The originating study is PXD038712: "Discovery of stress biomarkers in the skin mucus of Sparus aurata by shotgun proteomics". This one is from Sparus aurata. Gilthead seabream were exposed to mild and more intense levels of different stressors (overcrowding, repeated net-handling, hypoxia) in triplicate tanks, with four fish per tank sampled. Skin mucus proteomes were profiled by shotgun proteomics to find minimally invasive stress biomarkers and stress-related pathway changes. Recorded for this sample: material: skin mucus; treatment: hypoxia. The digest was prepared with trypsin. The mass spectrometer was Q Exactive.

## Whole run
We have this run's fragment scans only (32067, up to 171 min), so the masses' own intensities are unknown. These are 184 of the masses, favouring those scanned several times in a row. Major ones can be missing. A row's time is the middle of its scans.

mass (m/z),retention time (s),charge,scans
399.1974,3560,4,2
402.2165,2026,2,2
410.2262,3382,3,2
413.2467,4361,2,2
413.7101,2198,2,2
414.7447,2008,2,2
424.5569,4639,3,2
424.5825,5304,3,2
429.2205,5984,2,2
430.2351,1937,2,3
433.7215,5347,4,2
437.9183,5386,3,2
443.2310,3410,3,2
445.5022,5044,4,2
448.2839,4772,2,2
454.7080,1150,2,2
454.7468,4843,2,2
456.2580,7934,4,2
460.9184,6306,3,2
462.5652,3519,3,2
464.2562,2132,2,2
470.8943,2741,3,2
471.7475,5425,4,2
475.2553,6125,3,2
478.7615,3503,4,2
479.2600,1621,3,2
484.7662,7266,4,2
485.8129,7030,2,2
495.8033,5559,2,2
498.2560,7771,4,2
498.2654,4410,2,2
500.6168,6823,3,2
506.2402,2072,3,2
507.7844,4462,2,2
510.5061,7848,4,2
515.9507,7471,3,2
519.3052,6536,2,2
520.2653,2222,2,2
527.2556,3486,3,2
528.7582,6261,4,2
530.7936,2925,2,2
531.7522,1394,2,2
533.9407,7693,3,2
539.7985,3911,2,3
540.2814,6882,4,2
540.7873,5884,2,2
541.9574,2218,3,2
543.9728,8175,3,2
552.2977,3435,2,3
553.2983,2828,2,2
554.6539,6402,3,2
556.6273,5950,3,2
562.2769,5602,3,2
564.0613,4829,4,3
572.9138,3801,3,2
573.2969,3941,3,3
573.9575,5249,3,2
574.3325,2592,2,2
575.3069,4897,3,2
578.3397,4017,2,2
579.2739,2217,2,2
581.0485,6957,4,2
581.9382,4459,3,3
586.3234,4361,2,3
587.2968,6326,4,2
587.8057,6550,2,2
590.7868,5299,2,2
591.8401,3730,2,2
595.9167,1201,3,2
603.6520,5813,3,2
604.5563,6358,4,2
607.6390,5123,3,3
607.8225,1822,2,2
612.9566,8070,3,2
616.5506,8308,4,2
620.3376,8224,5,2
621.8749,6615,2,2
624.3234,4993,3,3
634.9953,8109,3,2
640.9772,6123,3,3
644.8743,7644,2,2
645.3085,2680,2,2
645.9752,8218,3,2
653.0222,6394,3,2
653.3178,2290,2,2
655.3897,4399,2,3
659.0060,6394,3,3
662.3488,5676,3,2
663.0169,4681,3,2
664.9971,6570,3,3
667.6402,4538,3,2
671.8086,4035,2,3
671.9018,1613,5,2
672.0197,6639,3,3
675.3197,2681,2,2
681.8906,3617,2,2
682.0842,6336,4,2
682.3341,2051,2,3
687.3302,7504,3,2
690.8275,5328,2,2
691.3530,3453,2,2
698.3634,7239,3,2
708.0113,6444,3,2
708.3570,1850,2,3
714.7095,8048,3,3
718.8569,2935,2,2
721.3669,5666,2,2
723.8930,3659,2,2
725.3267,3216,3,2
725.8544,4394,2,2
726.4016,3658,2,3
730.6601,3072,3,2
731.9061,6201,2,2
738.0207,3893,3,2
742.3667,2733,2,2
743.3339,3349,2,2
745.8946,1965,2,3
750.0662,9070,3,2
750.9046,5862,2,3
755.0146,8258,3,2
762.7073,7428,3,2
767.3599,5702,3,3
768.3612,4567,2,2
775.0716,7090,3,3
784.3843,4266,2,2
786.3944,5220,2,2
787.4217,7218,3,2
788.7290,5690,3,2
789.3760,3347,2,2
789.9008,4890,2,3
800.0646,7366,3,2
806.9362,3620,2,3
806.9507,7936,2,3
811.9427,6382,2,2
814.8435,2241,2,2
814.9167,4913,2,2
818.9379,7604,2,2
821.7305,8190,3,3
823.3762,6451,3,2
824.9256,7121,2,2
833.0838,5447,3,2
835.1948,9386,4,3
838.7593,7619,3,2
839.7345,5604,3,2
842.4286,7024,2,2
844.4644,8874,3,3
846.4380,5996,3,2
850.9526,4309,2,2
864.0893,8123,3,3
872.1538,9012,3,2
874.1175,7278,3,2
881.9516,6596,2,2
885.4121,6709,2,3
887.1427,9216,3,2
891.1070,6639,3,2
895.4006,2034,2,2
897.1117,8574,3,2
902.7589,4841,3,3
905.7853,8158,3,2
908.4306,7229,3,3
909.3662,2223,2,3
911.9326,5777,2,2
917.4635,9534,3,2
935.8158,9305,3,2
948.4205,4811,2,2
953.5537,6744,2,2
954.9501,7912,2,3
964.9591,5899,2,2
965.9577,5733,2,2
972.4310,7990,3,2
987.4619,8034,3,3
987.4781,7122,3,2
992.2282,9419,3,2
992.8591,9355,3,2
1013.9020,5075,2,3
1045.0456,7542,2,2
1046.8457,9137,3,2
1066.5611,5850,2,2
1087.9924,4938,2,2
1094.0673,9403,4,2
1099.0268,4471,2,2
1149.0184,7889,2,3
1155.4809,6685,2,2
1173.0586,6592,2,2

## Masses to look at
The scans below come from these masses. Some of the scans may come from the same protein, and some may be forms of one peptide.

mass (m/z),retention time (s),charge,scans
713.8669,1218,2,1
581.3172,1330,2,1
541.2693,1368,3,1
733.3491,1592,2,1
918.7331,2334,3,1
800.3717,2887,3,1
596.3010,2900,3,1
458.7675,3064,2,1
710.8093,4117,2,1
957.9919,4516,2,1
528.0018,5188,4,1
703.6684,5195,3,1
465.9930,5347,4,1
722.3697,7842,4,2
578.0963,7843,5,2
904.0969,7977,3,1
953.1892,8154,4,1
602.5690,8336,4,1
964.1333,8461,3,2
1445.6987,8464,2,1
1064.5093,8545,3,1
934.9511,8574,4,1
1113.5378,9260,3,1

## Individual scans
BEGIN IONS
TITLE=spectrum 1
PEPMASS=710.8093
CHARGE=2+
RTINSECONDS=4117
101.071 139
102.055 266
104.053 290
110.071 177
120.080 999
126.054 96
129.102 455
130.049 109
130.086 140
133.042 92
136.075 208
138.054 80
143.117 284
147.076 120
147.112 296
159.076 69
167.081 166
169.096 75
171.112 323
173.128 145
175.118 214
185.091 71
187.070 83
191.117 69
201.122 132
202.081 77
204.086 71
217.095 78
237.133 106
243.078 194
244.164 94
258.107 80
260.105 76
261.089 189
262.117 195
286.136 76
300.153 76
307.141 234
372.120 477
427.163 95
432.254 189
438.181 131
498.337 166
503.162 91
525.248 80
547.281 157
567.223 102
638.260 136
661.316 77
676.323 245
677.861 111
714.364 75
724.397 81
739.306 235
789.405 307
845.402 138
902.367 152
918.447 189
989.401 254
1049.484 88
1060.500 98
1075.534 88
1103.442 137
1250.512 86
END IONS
Leading candidate: VAFNSYTAEMC[+57.0215]K
How sure: 90%
Fragment matches:
  102.06 immonium E
  104.05 immonium M
  120.08 immonium F
  129.10 y1-18
  130.09 y1-17
  133.04 immonium C(cam)
  136.08 immonium Y
  143.12 a2
  147.11 y1
  171.11 b2
  307.14 y2
  438.18 y3
  567.22 y4
  638.26 y5
  739.31 y6
  902.37 y7
  989.40 y8
  1103.44 y9
  1250.51 y10

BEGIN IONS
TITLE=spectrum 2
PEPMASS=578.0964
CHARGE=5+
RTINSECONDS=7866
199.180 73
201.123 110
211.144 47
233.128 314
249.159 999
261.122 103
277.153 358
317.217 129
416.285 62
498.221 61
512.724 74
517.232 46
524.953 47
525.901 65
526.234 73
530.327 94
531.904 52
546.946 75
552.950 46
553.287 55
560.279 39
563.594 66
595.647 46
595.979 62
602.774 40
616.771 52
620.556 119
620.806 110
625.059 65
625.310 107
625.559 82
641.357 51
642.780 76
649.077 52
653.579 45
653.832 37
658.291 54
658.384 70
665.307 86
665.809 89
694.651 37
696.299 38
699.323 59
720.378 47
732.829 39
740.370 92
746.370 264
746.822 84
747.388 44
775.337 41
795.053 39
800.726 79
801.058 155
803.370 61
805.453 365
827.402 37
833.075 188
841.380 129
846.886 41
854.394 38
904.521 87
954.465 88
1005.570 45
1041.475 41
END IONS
Leading candidate: YILPYPPDRDDRGDAHTVFQNVGLK
How sure: 99%
Fragment matches:
  201.12 int. TV
  211.14 int. LP
  233.13 int. PY-28
  249.16 a2
  261.12 int. PY
  277.15 b2
  317.22 y3
  416.29 y4
  530.33 y5
  552.95 y15(3+)
  553.29 y15(3+) isotope
  641.36 y6-17
  658.38 y6
  746.37 y20(3+)
  800.73 y21(3+)
  801.06 y21(3+) isotope
  805.45 y7
  833.08 y22(3+)
  904.52 y8
  1005.57 y9

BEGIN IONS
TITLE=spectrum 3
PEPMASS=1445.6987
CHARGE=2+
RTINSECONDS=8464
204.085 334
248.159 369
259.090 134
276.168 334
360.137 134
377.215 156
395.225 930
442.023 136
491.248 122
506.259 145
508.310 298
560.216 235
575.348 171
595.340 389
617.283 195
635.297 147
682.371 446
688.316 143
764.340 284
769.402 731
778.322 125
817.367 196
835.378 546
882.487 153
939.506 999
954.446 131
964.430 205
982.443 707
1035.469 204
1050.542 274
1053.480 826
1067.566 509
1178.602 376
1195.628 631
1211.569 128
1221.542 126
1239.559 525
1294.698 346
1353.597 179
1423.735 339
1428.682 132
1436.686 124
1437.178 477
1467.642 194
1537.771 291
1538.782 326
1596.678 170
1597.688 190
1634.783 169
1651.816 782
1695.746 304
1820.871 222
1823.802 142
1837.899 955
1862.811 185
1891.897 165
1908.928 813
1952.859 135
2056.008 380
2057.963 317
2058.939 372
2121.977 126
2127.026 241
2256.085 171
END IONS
Leading candidate: FKTEEEAFAWNNEVQQGLSSSIFTK
How sure: 99%
Fragment matches:
  248.16 y2
  259.09 int. EE
  276.17 b2
  360.14 int. TEE
  377.22 b3
  395.23 y3
  506.26 b4
  508.31 y4
  595.34 y5
  617.28 b5-18
  635.30 b5
  682.37 y6
  764.34 b6
  769.40 y7
  817.37 b7-18
  835.38 b7
  882.49 y8
  939.51 y9
  954.45 a8
  964.43 b8-18
  982.44 b8
  1035.47 b9-18
  1050.54 y10-17
  1053.48 b9
  1067.57 y10
  1178.60 y11-17
  1195.63 y11
  1211.57 a10
  1221.54 b10-18
  1239.56 b10
  1294.70 y12
  1353.60 b11
  1423.74 y13
  1436.69 prec-18(2+)
  1437.18 prec-17(2+)
  1467.64 b12
  1537.77 y14
  1538.78 y14 isotope
  1596.68 b13
  1597.69 b13 isotope
  1634.78 y15-17
  1651.82 y15
  1695.75 b14
  1820.87 y16-17
  1823.80 b15
  1837.90 y16
  1891.90 y17-17
  1908.93 y17
  2056.01 y18
  2121.98 b18
  2127.03 y19
  2256.09 y20

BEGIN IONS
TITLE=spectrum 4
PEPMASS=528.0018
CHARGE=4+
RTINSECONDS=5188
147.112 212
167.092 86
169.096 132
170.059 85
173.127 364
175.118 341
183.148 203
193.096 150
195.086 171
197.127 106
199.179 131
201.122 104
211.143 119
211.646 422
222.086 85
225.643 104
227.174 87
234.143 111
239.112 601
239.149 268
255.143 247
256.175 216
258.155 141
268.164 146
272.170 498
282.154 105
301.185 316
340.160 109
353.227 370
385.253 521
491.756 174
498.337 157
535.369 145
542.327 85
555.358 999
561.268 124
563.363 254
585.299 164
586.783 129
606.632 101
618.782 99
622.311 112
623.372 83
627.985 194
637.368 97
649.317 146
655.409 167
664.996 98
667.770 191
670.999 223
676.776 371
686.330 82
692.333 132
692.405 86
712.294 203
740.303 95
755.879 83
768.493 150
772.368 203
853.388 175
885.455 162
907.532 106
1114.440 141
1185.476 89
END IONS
Leading candidate: THTMEGNLHDTDAMGIIPR
How sure: 99%
Fragment matches:
  175.12 y1
  239.11 b2
  255.14 y2-17
  272.17 y2
  340.16 b3
  385.25 y3
  498.34 y4
  555.36 y5
  667.77 b12-18(2+)
  676.78 b12(2+)
  712.29 b13(2+)
Probably mixed in: VRPPLEQSRPLQDSADRLQEM[+15.9949]R [z=5] - b2 256.18, b3 353.23, b5 563.36, y5 692.33, b6 692.41

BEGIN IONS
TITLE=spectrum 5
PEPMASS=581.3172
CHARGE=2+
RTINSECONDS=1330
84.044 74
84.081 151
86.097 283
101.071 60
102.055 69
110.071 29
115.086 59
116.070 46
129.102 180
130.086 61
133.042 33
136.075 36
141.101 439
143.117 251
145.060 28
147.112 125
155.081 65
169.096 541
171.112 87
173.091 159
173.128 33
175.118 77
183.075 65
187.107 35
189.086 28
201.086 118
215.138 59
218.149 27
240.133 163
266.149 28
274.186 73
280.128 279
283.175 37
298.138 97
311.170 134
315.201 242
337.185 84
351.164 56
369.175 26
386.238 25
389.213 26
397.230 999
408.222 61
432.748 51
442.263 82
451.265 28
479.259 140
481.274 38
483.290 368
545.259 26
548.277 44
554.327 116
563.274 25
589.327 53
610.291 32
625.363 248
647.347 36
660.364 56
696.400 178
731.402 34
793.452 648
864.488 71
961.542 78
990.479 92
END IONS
Leading candidate: AVN[+0.9840]GSAAAQAATK with an M+1 precursor
How sure: 45%
Other contenders: AVNGSAAAQAATK with an M+2 precursor [5%]
Fragment matches (best match):
  84.04 immonium Q-17
  84.08 immonium K-17
  101.07 immonium Q
  129.10 y1-18
  130.09 y1-17
  143.12 a2
  147.11 y1
  171.11 b2
  589.33 y6
  660.36 y7
  731.40 y8
  990.48 y11

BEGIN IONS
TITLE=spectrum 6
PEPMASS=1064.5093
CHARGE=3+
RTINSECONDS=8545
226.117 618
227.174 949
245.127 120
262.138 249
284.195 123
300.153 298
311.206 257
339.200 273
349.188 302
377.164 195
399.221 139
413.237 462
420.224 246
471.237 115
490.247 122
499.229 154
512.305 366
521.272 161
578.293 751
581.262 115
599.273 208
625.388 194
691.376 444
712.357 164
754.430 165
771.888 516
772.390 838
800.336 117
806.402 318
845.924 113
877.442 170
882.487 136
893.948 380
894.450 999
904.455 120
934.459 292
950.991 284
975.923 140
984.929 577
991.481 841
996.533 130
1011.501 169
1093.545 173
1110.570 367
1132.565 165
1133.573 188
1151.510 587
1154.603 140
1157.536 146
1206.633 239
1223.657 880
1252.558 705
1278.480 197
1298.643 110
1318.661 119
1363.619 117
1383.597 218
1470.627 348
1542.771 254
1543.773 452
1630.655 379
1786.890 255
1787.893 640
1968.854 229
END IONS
Leading candidate: IVAEVLEQNNLPGAIC[+57.0215]SMTC[+57.0215]GGADIGTAMAK
How sure: 99%
Fragment matches:
  226.12 int. PGA
  284.20 b3
  300.15 int. VAE
  339.20 int. LPGA
  349.19 y3
  399.22 int. VAEV
  413.24 b4
  420.22 y4
  499.23 int. PGAIC[+57.0215]
  512.31 b5
  521.27 y5
  578.29 y6
  625.39 b6
  691.38 y7
  754.43 b7
  806.40 y8
  877.44 y9
  882.49 b8
  934.46 y10
  975.92 y20-18(2+)
  984.93 y20(2+)
  991.48 y11
  996.53 b9
  1093.55 b10-17
  1110.57 b10
  1151.51 y12
  1206.63 b11-17
  1223.66 b11
  1252.56 y13
  1383.60 y14
  1470.63 y15
  1630.66 y16
  1968.85 y20

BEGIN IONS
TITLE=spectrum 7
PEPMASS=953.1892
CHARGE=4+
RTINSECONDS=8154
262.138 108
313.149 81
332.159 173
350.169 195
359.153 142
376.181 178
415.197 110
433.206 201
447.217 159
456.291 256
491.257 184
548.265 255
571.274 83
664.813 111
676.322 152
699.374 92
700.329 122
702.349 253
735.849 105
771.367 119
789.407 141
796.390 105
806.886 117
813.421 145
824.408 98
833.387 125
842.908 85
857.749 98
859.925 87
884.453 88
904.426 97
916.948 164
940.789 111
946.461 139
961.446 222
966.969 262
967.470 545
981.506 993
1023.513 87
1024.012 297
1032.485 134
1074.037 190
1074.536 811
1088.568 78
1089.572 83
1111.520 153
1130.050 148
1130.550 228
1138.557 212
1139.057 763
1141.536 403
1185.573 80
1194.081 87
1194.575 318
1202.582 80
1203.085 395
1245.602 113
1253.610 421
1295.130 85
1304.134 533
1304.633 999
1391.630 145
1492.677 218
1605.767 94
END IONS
Leading candidate: ELGLSEDNPGVYNGSWGGSGEVITSYC[+57.0215]PANNEPIAR
How sure: 90%
Fragment matches:
  456.29 y4
  491.26 y9(2+)
  571.27 y10(2+)
  699.37 y6
  796.39 y7-17
  813.42 y7
  884.45 y8
  981.51 y9
  1111.52 b11
  1141.54 y10
  1391.63 y12
  1492.68 y13
  1605.77 y14
Probably mixed in: TFTTQETITNAESARDWLLQTANDK [z=3] - y2 262.14, b3 350.17, y3 376.18, y4 447.22, y5 548.27, y6 676.32, y7 789.41, y9 1088.57

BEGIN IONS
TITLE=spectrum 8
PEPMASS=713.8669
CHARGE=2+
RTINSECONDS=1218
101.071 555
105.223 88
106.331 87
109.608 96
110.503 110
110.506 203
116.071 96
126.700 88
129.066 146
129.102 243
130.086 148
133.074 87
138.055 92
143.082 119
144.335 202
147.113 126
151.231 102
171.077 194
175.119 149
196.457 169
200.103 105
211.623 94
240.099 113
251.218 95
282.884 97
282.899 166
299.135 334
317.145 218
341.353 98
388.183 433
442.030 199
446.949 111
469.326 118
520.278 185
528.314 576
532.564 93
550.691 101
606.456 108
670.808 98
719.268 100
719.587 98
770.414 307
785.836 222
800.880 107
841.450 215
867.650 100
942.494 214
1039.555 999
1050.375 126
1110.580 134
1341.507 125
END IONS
Leading candidate: STQAPTAGGQPANVK
How sure: 99%
Fragment matches:
  101.07 immonium Q
  129.07 int. AG
  129.10 y1-18
  130.09 y1-17
  147.11 y1
  171.08 b2-18
  200.10 int. QA
  299.14 b3-18
  317.15 b3
  388.18 b4
  520.28 y11(2+)
  528.31 y5
  770.41 y8
  841.45 y9
  942.49 y10
  1039.56 y11
  1110.58 y12

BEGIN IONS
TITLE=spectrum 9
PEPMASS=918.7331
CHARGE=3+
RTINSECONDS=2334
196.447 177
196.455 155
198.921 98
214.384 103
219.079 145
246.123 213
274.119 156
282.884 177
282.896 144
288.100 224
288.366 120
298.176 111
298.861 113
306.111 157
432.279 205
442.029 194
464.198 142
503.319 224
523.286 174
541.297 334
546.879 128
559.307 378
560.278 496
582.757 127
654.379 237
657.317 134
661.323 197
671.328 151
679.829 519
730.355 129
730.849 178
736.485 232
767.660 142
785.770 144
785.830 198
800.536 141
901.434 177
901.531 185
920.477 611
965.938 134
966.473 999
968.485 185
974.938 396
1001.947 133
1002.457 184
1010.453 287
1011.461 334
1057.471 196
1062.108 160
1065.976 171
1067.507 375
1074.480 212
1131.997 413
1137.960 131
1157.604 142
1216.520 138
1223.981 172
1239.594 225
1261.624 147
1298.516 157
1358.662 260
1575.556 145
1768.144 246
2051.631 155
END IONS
Leading candidate: MSSWDQADSSAETPGHTPAHTPSNSR
How sure: 99%
Fragment matches:
  219.08 b2
  246.12 int. SW-28
  274.12 int. SW
  288.10 b3-18
  306.11 b3
  560.28 y5
  661.32 y6
  679.83 y13(2+)
  730.36 y14(2+)
  965.94 y19-18(2+)
  966.47 y9
  974.94 y19(2+)
  1001.95 y20-17(2+)
  1002.46 y20-17(2+) isotope
  1010.45 y20(2+)
  1065.98 y21-17(2+)
  1067.51 y10
  1074.48 y21(2+)
  1132.00 y22(2+)
  1137.96 b22-17(2+)
  1216.52 y23-17(2+)
  1358.66 y13

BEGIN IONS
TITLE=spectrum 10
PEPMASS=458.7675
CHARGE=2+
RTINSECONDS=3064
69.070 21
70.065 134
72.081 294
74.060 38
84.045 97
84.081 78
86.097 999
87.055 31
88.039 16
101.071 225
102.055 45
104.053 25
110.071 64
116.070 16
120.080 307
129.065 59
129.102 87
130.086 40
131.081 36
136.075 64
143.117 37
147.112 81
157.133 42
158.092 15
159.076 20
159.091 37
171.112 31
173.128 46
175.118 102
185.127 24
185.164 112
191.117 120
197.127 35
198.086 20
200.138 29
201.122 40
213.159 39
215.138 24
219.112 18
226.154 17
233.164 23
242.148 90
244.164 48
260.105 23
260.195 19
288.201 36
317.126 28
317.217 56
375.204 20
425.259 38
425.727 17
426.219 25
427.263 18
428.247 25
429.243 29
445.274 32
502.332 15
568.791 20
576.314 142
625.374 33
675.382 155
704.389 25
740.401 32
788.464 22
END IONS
Leading candidate: GAIVMQGLK
How sure: 99%
Fragment matches:
  72.08 immonium V
  84.05 immonium Q-17
  84.08 immonium K-17
  86.10 immonium L/I
  101.07 a2
  104.05 immonium M
  129.07 b2
  129.10 y1-18
  130.09 y1-17
  143.12 int. GL-28
  147.11 y1
  157.13 int. AI-28
  171.11 int. GL
  185.13 int. AI
  185.16 int. IV-28
  213.16 int. IV
  242.15 b3
  260.11 int. MQ
  260.20 y2
  317.13 int. MQG
  317.22 y3
  427.26 y4-18
  428.25 y4-17
  445.27 y4
  576.31 y5
  675.38 y6
  788.46 y7

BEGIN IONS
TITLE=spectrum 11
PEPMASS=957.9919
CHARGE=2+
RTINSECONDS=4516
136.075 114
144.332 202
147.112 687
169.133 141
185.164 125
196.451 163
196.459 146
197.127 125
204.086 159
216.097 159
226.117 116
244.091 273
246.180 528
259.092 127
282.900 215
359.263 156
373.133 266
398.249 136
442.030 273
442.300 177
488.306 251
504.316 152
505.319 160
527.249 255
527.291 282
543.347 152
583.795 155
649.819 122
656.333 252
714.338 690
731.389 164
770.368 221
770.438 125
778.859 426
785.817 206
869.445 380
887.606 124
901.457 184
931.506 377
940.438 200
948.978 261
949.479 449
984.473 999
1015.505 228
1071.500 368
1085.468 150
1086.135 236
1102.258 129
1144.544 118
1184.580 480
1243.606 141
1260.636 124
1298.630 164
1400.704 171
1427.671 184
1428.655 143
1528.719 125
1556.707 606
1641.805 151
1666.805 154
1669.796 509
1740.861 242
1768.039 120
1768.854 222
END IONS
Leading candidate: RQLEENVDSLNEELVK
How sure: 99%
Fragment matches:
  147.11 y1
  216.10 int. EN-28
  244.09 int. EN
  246.18 y2
  259.09 int. EE
  359.26 y3
  373.13 int. EEN
  398.25 b3
  488.31 y4
  527.25 b9-18(2+)
  527.29 b4
  583.80 b10-18(2+)
  649.82 b11(2+)
  656.33 b5
  714.34 b12(2+)
  731.39 y6
  770.37 b6
  778.86 b13(2+)
  869.45 b7
  931.51 y8
  948.98 prec-18(2+)
  949.48 prec-17(2+)
  984.47 b8
  1071.50 b9
  1184.58 b10
  1298.63 b11
  1427.67 b12
  1528.72 a13
  1556.71 b13
  1641.81 a14
  1669.80 b14
  1740.86 y15-18
  1768.85 b15

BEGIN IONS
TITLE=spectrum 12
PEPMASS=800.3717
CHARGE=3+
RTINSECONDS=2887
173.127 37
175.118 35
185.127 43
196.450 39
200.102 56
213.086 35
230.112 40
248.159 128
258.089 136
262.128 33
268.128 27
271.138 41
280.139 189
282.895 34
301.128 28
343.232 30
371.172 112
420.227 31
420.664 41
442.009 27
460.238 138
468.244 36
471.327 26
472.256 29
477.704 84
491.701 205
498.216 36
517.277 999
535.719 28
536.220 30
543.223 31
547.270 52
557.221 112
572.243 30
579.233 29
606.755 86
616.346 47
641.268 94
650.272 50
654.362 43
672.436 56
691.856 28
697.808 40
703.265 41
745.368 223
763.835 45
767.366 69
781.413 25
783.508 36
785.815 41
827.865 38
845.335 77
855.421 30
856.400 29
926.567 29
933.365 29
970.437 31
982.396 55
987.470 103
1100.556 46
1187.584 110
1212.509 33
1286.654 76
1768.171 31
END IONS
Leading candidate: AAHYETGDHMVSLNQPTSPDTK
How sure: 99%
Fragment matches:
  213.09 int. PD
  248.16 y2
  262.13 b3-18
  280.14 b3
  301.13 int. HY
  460.24 y4
  491.70 b9(2+)
  498.22 int. PTSPD
  547.27 y5
  557.22 b10(2+)
  572.24 b5
  606.76 b11(2+)
  641.27 b12-18(2+)
  650.27 b12(2+)
  697.81 b13-18(2+)
  745.37 y7
  763.84 b14(2+)
  827.87 b15(2+)
  845.34 b8
  855.42 y8-18
  856.40 y8-17
  970.44 b18(2+)
  982.40 b9
  987.47 y9
  1100.56 y10
  1187.58 y11
  1212.51 b11
  1286.65 y12

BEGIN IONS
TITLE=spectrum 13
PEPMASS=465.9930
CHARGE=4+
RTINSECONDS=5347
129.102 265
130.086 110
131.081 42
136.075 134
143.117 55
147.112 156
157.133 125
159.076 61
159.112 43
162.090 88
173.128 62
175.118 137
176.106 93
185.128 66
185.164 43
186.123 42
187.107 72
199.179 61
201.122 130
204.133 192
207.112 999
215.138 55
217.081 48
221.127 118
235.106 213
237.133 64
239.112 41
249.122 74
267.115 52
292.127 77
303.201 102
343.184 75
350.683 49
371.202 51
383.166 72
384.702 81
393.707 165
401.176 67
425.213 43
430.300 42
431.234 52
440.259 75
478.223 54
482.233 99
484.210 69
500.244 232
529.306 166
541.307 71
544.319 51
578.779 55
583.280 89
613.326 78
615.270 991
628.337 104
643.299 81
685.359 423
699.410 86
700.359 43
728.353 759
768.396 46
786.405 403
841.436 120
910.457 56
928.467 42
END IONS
Leading candidate: DERVDLLSFTGSTHVGK
How sure: 99%
Fragment matches:
  129.10 y1-18
  130.09 y1-17
  131.08 int. TG-28
  147.11 y1
  159.08 int. TG
  173.13 int. LS-28
  186.12 y2-18
  187.11 y2-17
  201.12 int. LS
  204.13 y2
  207.11 int. SF-28
  217.08 a2
  221.13 int. FT-28
  235.11 int. SF
  237.13 int. HV
  239.11 int. TH
  249.12 int. FT
  303.20 y3
  343.18 y7(2+)
  371.20 int. RVD
  383.17 b3-18
  384.70 y8-18(2+)
  393.71 y8(2+)
  401.18 b3
  425.21 int. STHV
  440.26 y4
  482.23 b4-18
  500.24 b4
  541.31 y5
  615.27 b5
  628.34 y6
  685.36 y7
  700.36 a6
  728.35 b6
  768.40 y8-18
  786.41 y8
  841.44 b7
  910.46 b8-18
  928.47 b8

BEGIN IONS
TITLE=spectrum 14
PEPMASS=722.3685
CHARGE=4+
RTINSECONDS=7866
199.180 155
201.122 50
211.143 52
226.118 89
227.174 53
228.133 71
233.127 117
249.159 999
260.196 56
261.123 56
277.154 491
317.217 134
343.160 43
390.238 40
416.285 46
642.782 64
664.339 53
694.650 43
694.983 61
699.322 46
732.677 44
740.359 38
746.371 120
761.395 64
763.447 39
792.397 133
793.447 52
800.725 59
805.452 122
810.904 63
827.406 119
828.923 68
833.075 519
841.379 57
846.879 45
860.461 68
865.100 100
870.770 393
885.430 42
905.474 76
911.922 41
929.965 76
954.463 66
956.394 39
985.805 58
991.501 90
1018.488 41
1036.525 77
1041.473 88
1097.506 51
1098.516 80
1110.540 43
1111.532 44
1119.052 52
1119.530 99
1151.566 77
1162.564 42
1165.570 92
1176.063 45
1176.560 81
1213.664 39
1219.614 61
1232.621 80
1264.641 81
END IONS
Same neutral mass as scan 2, in a different charge state and at about the same time. The peaks in common include scan 2's b2, y3, y4, y7, y20(3+), y21(3+) and y22(3+).
Leading candidate: YILPYPPDRDDRGDAHTVFQNVGLK
How sure: 90%
Fragment matches:
  199.18 int. IL-28
  201.12 int. TV
  211.14 int. LP
  227.17 int. IL
  233.13 int. PY-28
  249.16 a2
  260.20 y2
  261.12 int. PY
  277.15 b2
  317.22 y3
  390.24 b3
  416.29 y4
  746.37 y20(3+)
  800.73 y21(3+)
  805.45 y7
  828.92 y15(2+)
  833.08 y22(3+)
  870.77 y23(3+)
  1110.54 y20-17(2+)
  1119.05 y20(2+)
  1213.66 y11

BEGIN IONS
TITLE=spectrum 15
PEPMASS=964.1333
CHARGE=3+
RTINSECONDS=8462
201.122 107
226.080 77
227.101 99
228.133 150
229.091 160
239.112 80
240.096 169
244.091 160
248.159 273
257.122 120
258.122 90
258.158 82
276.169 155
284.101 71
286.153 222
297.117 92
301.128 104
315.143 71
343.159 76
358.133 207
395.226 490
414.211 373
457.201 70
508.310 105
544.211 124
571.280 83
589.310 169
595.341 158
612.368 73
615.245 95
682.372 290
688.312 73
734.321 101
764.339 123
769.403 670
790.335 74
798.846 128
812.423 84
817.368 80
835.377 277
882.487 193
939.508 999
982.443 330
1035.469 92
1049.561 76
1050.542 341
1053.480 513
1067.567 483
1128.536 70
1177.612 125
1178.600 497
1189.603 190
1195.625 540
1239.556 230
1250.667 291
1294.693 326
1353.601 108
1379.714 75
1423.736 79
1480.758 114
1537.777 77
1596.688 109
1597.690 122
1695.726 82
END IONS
Same neutral mass as scan 3, at another charge and at about the same time. The peaks in common include scan 3's y7, y8, y9, y10, y11, y12, y13 and y14.
Leading candidate: FKTEEEAFAWNNEVQQGLSSSIFTK
How sure: 99%
Fragment matches:
  201.12 int. LS
  226.08 int. NE-18
  228.13 int. VQ
  229.09 int. NN
  244.09 int. NE
  248.16 y2
  257.12 int. QQ
  258.12 int. AW
  258.16 b2-18
  276.17 b2
  301.13 int. WN
  343.16 int. NEV
  358.13 int. NNE
  395.23 y3
  457.20 int. NNEV
  508.31 y4
  544.21 int. WNNE
  589.31 y11-18(2+)
  595.34 y5
  682.37 y6
  734.32 b12(2+)
  764.34 b6
  769.40 y7
  790.34 b13-17(2+)
  798.85 b13(2+)
  817.37 b7-18
  835.38 b7
  882.49 y8
  939.51 y9
  982.44 b8
  1035.47 b9-18
  1049.56 y10-18
  1050.54 y10-17
  1053.48 b9
  1067.57 y10
  1128.54 y20(2+)
  1177.61 y11-18
  1178.60 y11-17
  1195.63 y11
  1239.56 b10
  1294.69 y12
  1353.60 b11
  1423.74 y13
  1537.78 y14
  1596.69 b13
  1597.69 b13 isotope
Probably mixed in: VWQVPEGGLTETLTEPEVILQGHTEK [z=3] - b2 286.15, b3 414.21, y5 571.28, y7 812.42, y11 1250.67, y12 1379.71, y13 1480.76

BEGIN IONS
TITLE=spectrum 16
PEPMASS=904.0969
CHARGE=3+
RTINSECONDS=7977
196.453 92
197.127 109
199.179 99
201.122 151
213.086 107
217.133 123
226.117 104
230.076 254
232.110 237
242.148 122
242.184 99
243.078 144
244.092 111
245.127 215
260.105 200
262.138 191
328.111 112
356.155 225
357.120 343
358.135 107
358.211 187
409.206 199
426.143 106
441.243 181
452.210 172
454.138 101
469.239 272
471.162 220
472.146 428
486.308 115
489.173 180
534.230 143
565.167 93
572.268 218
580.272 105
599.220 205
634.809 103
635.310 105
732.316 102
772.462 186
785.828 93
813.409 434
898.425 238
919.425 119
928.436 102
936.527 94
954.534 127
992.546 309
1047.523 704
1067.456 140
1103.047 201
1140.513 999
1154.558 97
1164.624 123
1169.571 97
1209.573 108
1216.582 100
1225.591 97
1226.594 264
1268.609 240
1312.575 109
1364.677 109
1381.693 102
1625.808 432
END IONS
Leading candidate: QMNDQPSGNLPFLKPDDIQYFDK
How sure: 99%
Fragment matches:
  213.09 int. PD
  217.13 int. PF-28
  226.12 int. QP
  230.08 int. ND
  232.11 a2
  242.15 int. IQ
  242.18 int. LK
  243.08 b2-17
  244.09 int. DQ
  245.13 int. PF
  260.11 b2
  262.14 y2
  328.11 int. PDD
  356.16 int. PSGN
  357.12 b3-17
  358.14 int. NDQ
  358.21 int. LPF
  409.21 y3
  469.24 int. PSGNL
  471.16 b4-18
  472.15 b4-17
  486.31 int. PFLK
  489.17 b4
  572.27 y4
  599.22 b5-18
  634.81 y10(2+)
  635.31 y10(2+) isotope
  732.32 int. PDDIQY
  813.41 y6
  898.43 prec-17(3+)
  928.44 y7
  1047.52 y18(2+)
  1067.46 b10-18
  1103.05 y19-17(2+)
  1140.51 y9
  1268.61 y10
  1364.68 y11-17
  1381.69 y11
  1625.81 y13

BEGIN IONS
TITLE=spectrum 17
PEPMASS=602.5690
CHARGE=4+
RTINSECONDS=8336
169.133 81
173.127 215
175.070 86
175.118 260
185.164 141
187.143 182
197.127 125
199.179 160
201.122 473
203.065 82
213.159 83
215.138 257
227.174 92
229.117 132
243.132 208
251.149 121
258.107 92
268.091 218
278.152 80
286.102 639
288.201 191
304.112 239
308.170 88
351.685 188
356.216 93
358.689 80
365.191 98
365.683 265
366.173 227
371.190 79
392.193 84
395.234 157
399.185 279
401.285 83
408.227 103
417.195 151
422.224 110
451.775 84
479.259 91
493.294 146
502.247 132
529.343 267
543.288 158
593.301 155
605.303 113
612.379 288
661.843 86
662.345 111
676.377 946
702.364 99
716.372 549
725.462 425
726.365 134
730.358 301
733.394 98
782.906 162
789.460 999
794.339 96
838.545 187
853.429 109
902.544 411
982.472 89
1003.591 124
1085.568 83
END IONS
Leading candidate: DIHINHLLEIVQEHPVQNMK
How sure: 99%
Fragment matches:
  201.12 a2
  229.12 b2
  278.15 y2
  356.22 int. LLE
  358.69 y6(2+)
  365.19 int. HIN
  365.68 b6(2+)
  366.17 b3
  392.19 y3
  422.22 b7(2+)
  479.26 b4
  502.25 int. HINH
  543.29 b9(2+)
  593.30 b5
  605.30 y10(2+)
  661.84 y11(2+)
  662.35 y11(2+) isotope
  702.36 a6
  716.37 y6
  726.37 y12(2+)
  730.36 b6
  782.91 y13(2+)
  853.43 y7
  982.47 y8
  1085.57 b9

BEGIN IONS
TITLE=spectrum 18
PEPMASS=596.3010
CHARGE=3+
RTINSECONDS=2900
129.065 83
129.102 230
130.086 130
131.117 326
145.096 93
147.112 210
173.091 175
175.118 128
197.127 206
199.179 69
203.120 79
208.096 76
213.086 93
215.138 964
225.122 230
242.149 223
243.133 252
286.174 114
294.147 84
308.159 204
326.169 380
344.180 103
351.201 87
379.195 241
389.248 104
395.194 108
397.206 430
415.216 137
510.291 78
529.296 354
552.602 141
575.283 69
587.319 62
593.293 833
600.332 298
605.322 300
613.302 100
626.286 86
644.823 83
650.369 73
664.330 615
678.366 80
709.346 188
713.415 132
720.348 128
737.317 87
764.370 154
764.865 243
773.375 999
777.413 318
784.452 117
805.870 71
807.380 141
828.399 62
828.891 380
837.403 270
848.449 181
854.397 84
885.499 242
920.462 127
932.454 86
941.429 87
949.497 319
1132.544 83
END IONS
Leading candidate: LQQERPDLSDSELTR
How sure: 99%
Fragment matches:
  175.12 y1
  225.12 b2-17
  242.15 b2
  326.17 int. PDL
  389.25 y3
  605.32 y5
  644.82 y11(2+)
  709.35 y12(2+)
  720.35 y6
  764.37 y13-18(2+)
  764.87 y13-17(2+)
  773.38 y13(2+)
  807.38 y7
  828.40 y14-18(2+)
  828.89 y14-17(2+)
  837.40 y14(2+)
  920.46 y8
  1132.54 y10
Probably mixed in: EITALAPTTM[+15.9949]K [z=2] - y1 147.11, b2 243.13, y2 294.15, b3 344.18, y3 395.19, b4 415.22, y5 593.29, y6 664.33, y7 777.41, y8 848.45, y9 949.50

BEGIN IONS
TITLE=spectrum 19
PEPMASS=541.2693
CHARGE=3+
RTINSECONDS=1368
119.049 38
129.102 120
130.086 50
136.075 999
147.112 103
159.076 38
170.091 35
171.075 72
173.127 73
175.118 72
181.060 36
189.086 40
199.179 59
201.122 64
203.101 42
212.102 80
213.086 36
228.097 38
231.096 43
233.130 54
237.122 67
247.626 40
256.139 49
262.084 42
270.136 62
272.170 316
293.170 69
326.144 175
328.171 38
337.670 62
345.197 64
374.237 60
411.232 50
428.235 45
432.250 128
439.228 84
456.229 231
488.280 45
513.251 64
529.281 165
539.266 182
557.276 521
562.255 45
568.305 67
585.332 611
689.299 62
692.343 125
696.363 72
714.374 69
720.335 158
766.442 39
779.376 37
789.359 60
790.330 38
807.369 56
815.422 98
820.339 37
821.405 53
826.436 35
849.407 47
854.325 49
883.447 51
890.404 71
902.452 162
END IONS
Leading candidate: RNGQTYSTEPNNLK
How sure: 99%
Fragment matches:
  129.10 y1-18
  130.09 y1-17
  136.08 immonium Y
  147.11 y1
  171.08 int. ST-18
  189.09 int. ST
  203.10 int. TE-28
  212.10 int. PN
  213.09 int. TE-18
  231.10 int. TE
  270.14 b5-18(2+)
  293.17 y5(2+)
  326.14 int. PNN
  328.17 b3
  374.24 y3
  428.24 a4
  439.23 int. PNNL
  456.23 b4
  488.28 y4
  529.28 a5
  539.27 b5-18
  557.28 b5
  568.31 y5-17
  585.33 y5
  692.34 a6
  696.36 y6-18
  714.37 y6
  720.34 b6
  779.38 a7
  789.36 b7-18
  807.37 b7
  815.42 y7
  890.40 b8-18
  902.45 y8

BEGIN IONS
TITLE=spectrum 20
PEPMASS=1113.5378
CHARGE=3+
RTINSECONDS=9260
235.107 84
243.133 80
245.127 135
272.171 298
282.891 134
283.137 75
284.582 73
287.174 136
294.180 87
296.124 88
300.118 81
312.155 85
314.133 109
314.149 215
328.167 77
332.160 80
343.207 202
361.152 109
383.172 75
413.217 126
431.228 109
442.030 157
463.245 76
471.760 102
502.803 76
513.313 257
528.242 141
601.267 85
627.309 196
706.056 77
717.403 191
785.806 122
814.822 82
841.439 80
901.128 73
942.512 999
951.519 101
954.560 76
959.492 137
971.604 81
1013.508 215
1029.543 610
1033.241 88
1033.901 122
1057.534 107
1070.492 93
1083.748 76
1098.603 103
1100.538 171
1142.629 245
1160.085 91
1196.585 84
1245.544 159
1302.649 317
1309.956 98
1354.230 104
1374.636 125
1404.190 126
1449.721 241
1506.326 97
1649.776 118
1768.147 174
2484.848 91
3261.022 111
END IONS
Leading candidate: DVPFSVPDTITTWETEAFC[+57.0215]LSPQGFGLAPR
How sure: 90%
Fragment matches:
  235.11 int. FS
  245.13 int. PF
  272.17 y2
  283.14 int. PQG
  296.12 int. PDT-18
  312.16 b3
  314.13 int. PDT
  314.15 int. PFS-18
  332.16 int. PFS
  343.21 y3
  361.15 int. C[+57.0215]LS
  431.23 int. VPFS
  463.25 y9-17(2+)
  471.76 y9(2+)
  513.31 y5
  528.24 b5-18
  627.31 b6-18
  717.40 y7
  942.51 y9
  1029.54 y10
  1142.63 y11
  1302.65 y12
  1449.72 y13

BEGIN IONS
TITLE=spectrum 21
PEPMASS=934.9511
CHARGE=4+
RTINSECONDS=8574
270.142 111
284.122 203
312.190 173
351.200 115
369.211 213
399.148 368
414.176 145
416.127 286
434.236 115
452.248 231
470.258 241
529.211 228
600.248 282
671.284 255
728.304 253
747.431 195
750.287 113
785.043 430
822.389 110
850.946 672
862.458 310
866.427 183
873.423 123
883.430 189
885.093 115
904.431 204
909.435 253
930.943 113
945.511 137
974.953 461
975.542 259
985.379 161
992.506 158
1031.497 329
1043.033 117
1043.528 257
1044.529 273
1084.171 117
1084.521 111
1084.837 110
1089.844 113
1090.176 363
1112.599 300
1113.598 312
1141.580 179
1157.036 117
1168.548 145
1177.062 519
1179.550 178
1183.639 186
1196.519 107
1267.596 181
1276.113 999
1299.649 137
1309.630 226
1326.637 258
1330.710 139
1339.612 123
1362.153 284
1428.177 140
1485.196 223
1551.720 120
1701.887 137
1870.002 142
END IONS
Leading candidate: TPIGTPAMNMATPTPGHLMSMTPEQLQAWRWER
How sure: 90%
Fragment matches:
  270.14 int. TPA
  312.19 b3
  351.20 b4-18
  369.21 b4
  414.18 int. PAMN
  452.25 b5-18
  470.26 b5
  785.04 y19(3+)
  883.43 b9
  909.44 y14(2+)
  974.95 y15(2+)
  1089.84 y28(3+)
  1090.18 y28(3+) isotope
  1168.55 b23(2+)
  1177.06 y19(2+)
  1267.60 y21-17(2+)
  1276.11 y21(2+)
  1326.64 y22(2+)
  1362.15 y23(2+)

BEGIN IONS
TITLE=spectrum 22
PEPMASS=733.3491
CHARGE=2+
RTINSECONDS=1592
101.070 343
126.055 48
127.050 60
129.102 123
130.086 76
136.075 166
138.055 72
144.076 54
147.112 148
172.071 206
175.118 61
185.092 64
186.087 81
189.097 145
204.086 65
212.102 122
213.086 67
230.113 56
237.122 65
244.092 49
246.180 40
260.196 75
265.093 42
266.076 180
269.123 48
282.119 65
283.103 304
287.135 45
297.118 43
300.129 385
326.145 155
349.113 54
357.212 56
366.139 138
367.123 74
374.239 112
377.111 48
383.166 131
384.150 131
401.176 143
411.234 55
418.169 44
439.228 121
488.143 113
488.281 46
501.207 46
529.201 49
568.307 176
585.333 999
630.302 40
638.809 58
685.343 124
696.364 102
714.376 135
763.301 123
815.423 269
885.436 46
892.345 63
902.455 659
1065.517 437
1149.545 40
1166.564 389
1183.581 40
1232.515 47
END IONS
Against scan 19, the neutral mass is about 156.10 Da lighter. Shared peaks include that scan's y1, y3, y4, y5, y6, y7 and y8. Shifted by that mass: scan 19's b3 to 172.07 (b2 here), b4 to 300.13 (b3 here), b5 to 401.18 (b4 here).
Leading candidate: NGQTYSTEPNNLK
How sure: 99%
Fragment matches:
  101.07 immonium Q
  129.10 y1-18
  130.09 y1-17
  136.08 immonium Y
  144.08 a2
  147.11 y1
  172.07 b2
  186.09 int. GQ
  212.10 int. PN
  230.11 int. QT
  260.20 y2
  269.12 int. GQT-18
  282.12 b3-18
  283.10 b3-17
  287.14 int. GQT
  300.13 b3
  326.15 int. PNN
  357.21 y3-17
  374.24 y3
  383.17 b4-18
  384.15 b4-17
  401.18 b4
  439.23 int. PNNL
  488.28 y4
  568.31 y5-17
  585.33 y5
  638.81 y11-18(2+)
  696.36 y6-18
  714.38 y6
  815.42 y7
  885.44 y8-17
  902.46 y8
  1065.52 y9
  1149.55 y10-17
  1166.56 y10

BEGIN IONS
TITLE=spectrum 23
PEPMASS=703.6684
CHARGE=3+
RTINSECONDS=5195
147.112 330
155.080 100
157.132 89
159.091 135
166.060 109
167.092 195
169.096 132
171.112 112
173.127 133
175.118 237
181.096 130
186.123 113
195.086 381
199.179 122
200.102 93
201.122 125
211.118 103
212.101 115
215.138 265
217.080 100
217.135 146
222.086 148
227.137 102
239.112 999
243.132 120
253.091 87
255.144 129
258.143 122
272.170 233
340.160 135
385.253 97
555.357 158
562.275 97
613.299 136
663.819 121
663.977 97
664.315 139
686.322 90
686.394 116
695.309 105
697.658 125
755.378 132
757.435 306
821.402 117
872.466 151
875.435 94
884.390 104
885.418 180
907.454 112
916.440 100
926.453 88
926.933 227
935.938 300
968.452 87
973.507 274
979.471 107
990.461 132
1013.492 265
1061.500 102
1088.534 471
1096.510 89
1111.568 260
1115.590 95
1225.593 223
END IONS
The same neutral mass as scan 4, in a different charge state and at about the same time. The peaks in common include that scan's b2, b3, y1, y2, y3 and y5.
Leading candidate: THTMEGNLHDTDAMGIIPR
How sure: 99%
Fragment matches:
  171.11 int. GI
  175.12 y1
  211.12 a2
  217.08 int. DT
  239.11 b2
  253.09 int. HD
  255.14 y2-17
  272.17 y2
  340.16 b3
  385.25 y3
  555.36 y5
  613.30 y11(2+)
  686.39 y6
  697.66 prec-18(3+)
  755.38 y14(2+)
  757.44 y7
  872.47 y8
  884.39 b8
  885.42 y16(2+)
  926.93 y17-18(2+)
  935.94 y17(2+)
  973.51 y9
  1088.53 y10
  1225.59 y11

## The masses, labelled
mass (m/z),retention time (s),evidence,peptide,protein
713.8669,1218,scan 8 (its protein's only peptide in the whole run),STQAPTAGGQPANVK,ARID1A (rests on one peptide)
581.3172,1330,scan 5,AVN[+0.9840]GSAAAQAATK with an M+1 precursor (only a guess),"SF3B1, if the peptide is right"
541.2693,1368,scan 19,RNGQTYSTEPNNLK,RPL28
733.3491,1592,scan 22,NGQTYSTEPNNLK,RPL28
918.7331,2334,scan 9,MSSWDQADSSAETPGHTPAHTPSNSR,SF3B1
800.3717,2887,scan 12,AAHYETGDHMVSLNQPTSPDTK,a variant or close relative of Uncharacterized protein (A0A671UC62)
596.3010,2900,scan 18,LQQERPDLSDSELTR,ubtf
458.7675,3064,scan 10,GAIVMQGLK,Uncharacterized protein (A0A671UC62)
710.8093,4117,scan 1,VAFNSYTAEMC[+57.0215]K,ubtf
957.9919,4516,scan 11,RQLEENVDSLNEELVK,KIF5B
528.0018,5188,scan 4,THTMEGNLHDTDAMGIIPR,KIF5B
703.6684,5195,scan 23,THTMEGNLHDTDAMGIIPR,KIF5B
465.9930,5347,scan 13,DERVDLLSFTGSTHVGK,ALDH7A1
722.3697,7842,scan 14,YILPYPPDRDDRGDAHTVFQNVGLK,a variant or close relative of Uncharacterized protein (A0A671UC62)
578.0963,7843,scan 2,YILPYPPDRDDRGDAHTVFQNVGLK,a variant or close relative of Uncharacterized protein (A0A671UC62)
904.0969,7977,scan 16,QMNDQPSGNLPFLKPDDIQYFDK,SF3B1
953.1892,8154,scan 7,ELGLSEDNPGVYNGSWGGSGEVITSYC[+57.0215]PANNEPIAR,ALDH7A1
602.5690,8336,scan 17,DIHINHLLEIVQEHPVQNMK,Uncharacterized protein (A0A671UC62)
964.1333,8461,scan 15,FKTEEEAFAWNNEVQQGLSSSIFTK,ALDH7A1
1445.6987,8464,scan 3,FKTEEEAFAWNNEVQQGLSSSIFTK,ALDH7A1
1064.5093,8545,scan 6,IVAEVLEQNNLPGAIC[+57.0215]SMTC[+57.0215]GGADIGTAMAK,ALDH7A1
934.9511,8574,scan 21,TPIGTPAMNMATPTPGHLMSMTPEQLQAWRWER,SF3B1
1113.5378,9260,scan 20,DVPFSVPDTITTWETEAFC[+57.0215]LSPQGFGLAPR,a variant or close relative of Uncharacterized protein (A0A671UC62)

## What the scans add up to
- Scans 1 and 18: 2 peptides of Upstream binding transcription factor (ubtf, A0A671YQW0). These scans cover residues 50-61 and 418-432 of its 739 residues.
- Scans 2, 10, 12, 14, 17 and 20: 5 peptides of Uncharacterized protein (LOC115568978, A0A671UC62) or of its close relatives.
- Scans 3, 6, 7, 13 and 15: 4 peptides of aldehyde dehydrogenase (NAD(+)) (ALDH7A1, A0A671URL5). These scans cover residues 35-70, 224-271 and 366-390 of its 467 residues.
- Scans 4, 11 and 23: 2 peptides of Kinesin-like protein (KIF5B, A0A671WMP3). These scans cover residues 92-110 and 658-673 of its 963 residues.
- Scans 9, 16 and 21: 3 peptides of Splicing factor 3B subunit 1 (SF3B1, A0A671YK81). These scans cover residues 217-242, 368-400 and 465-487 of its 1314 residues. Scan 5 may belong here too.
- Scans 19 and 22: 2 peptides of Large ribosomal subunit protein eL28 (RPL28, A0A671XNM6). These scans cover residues 20-33 of its 137 residues.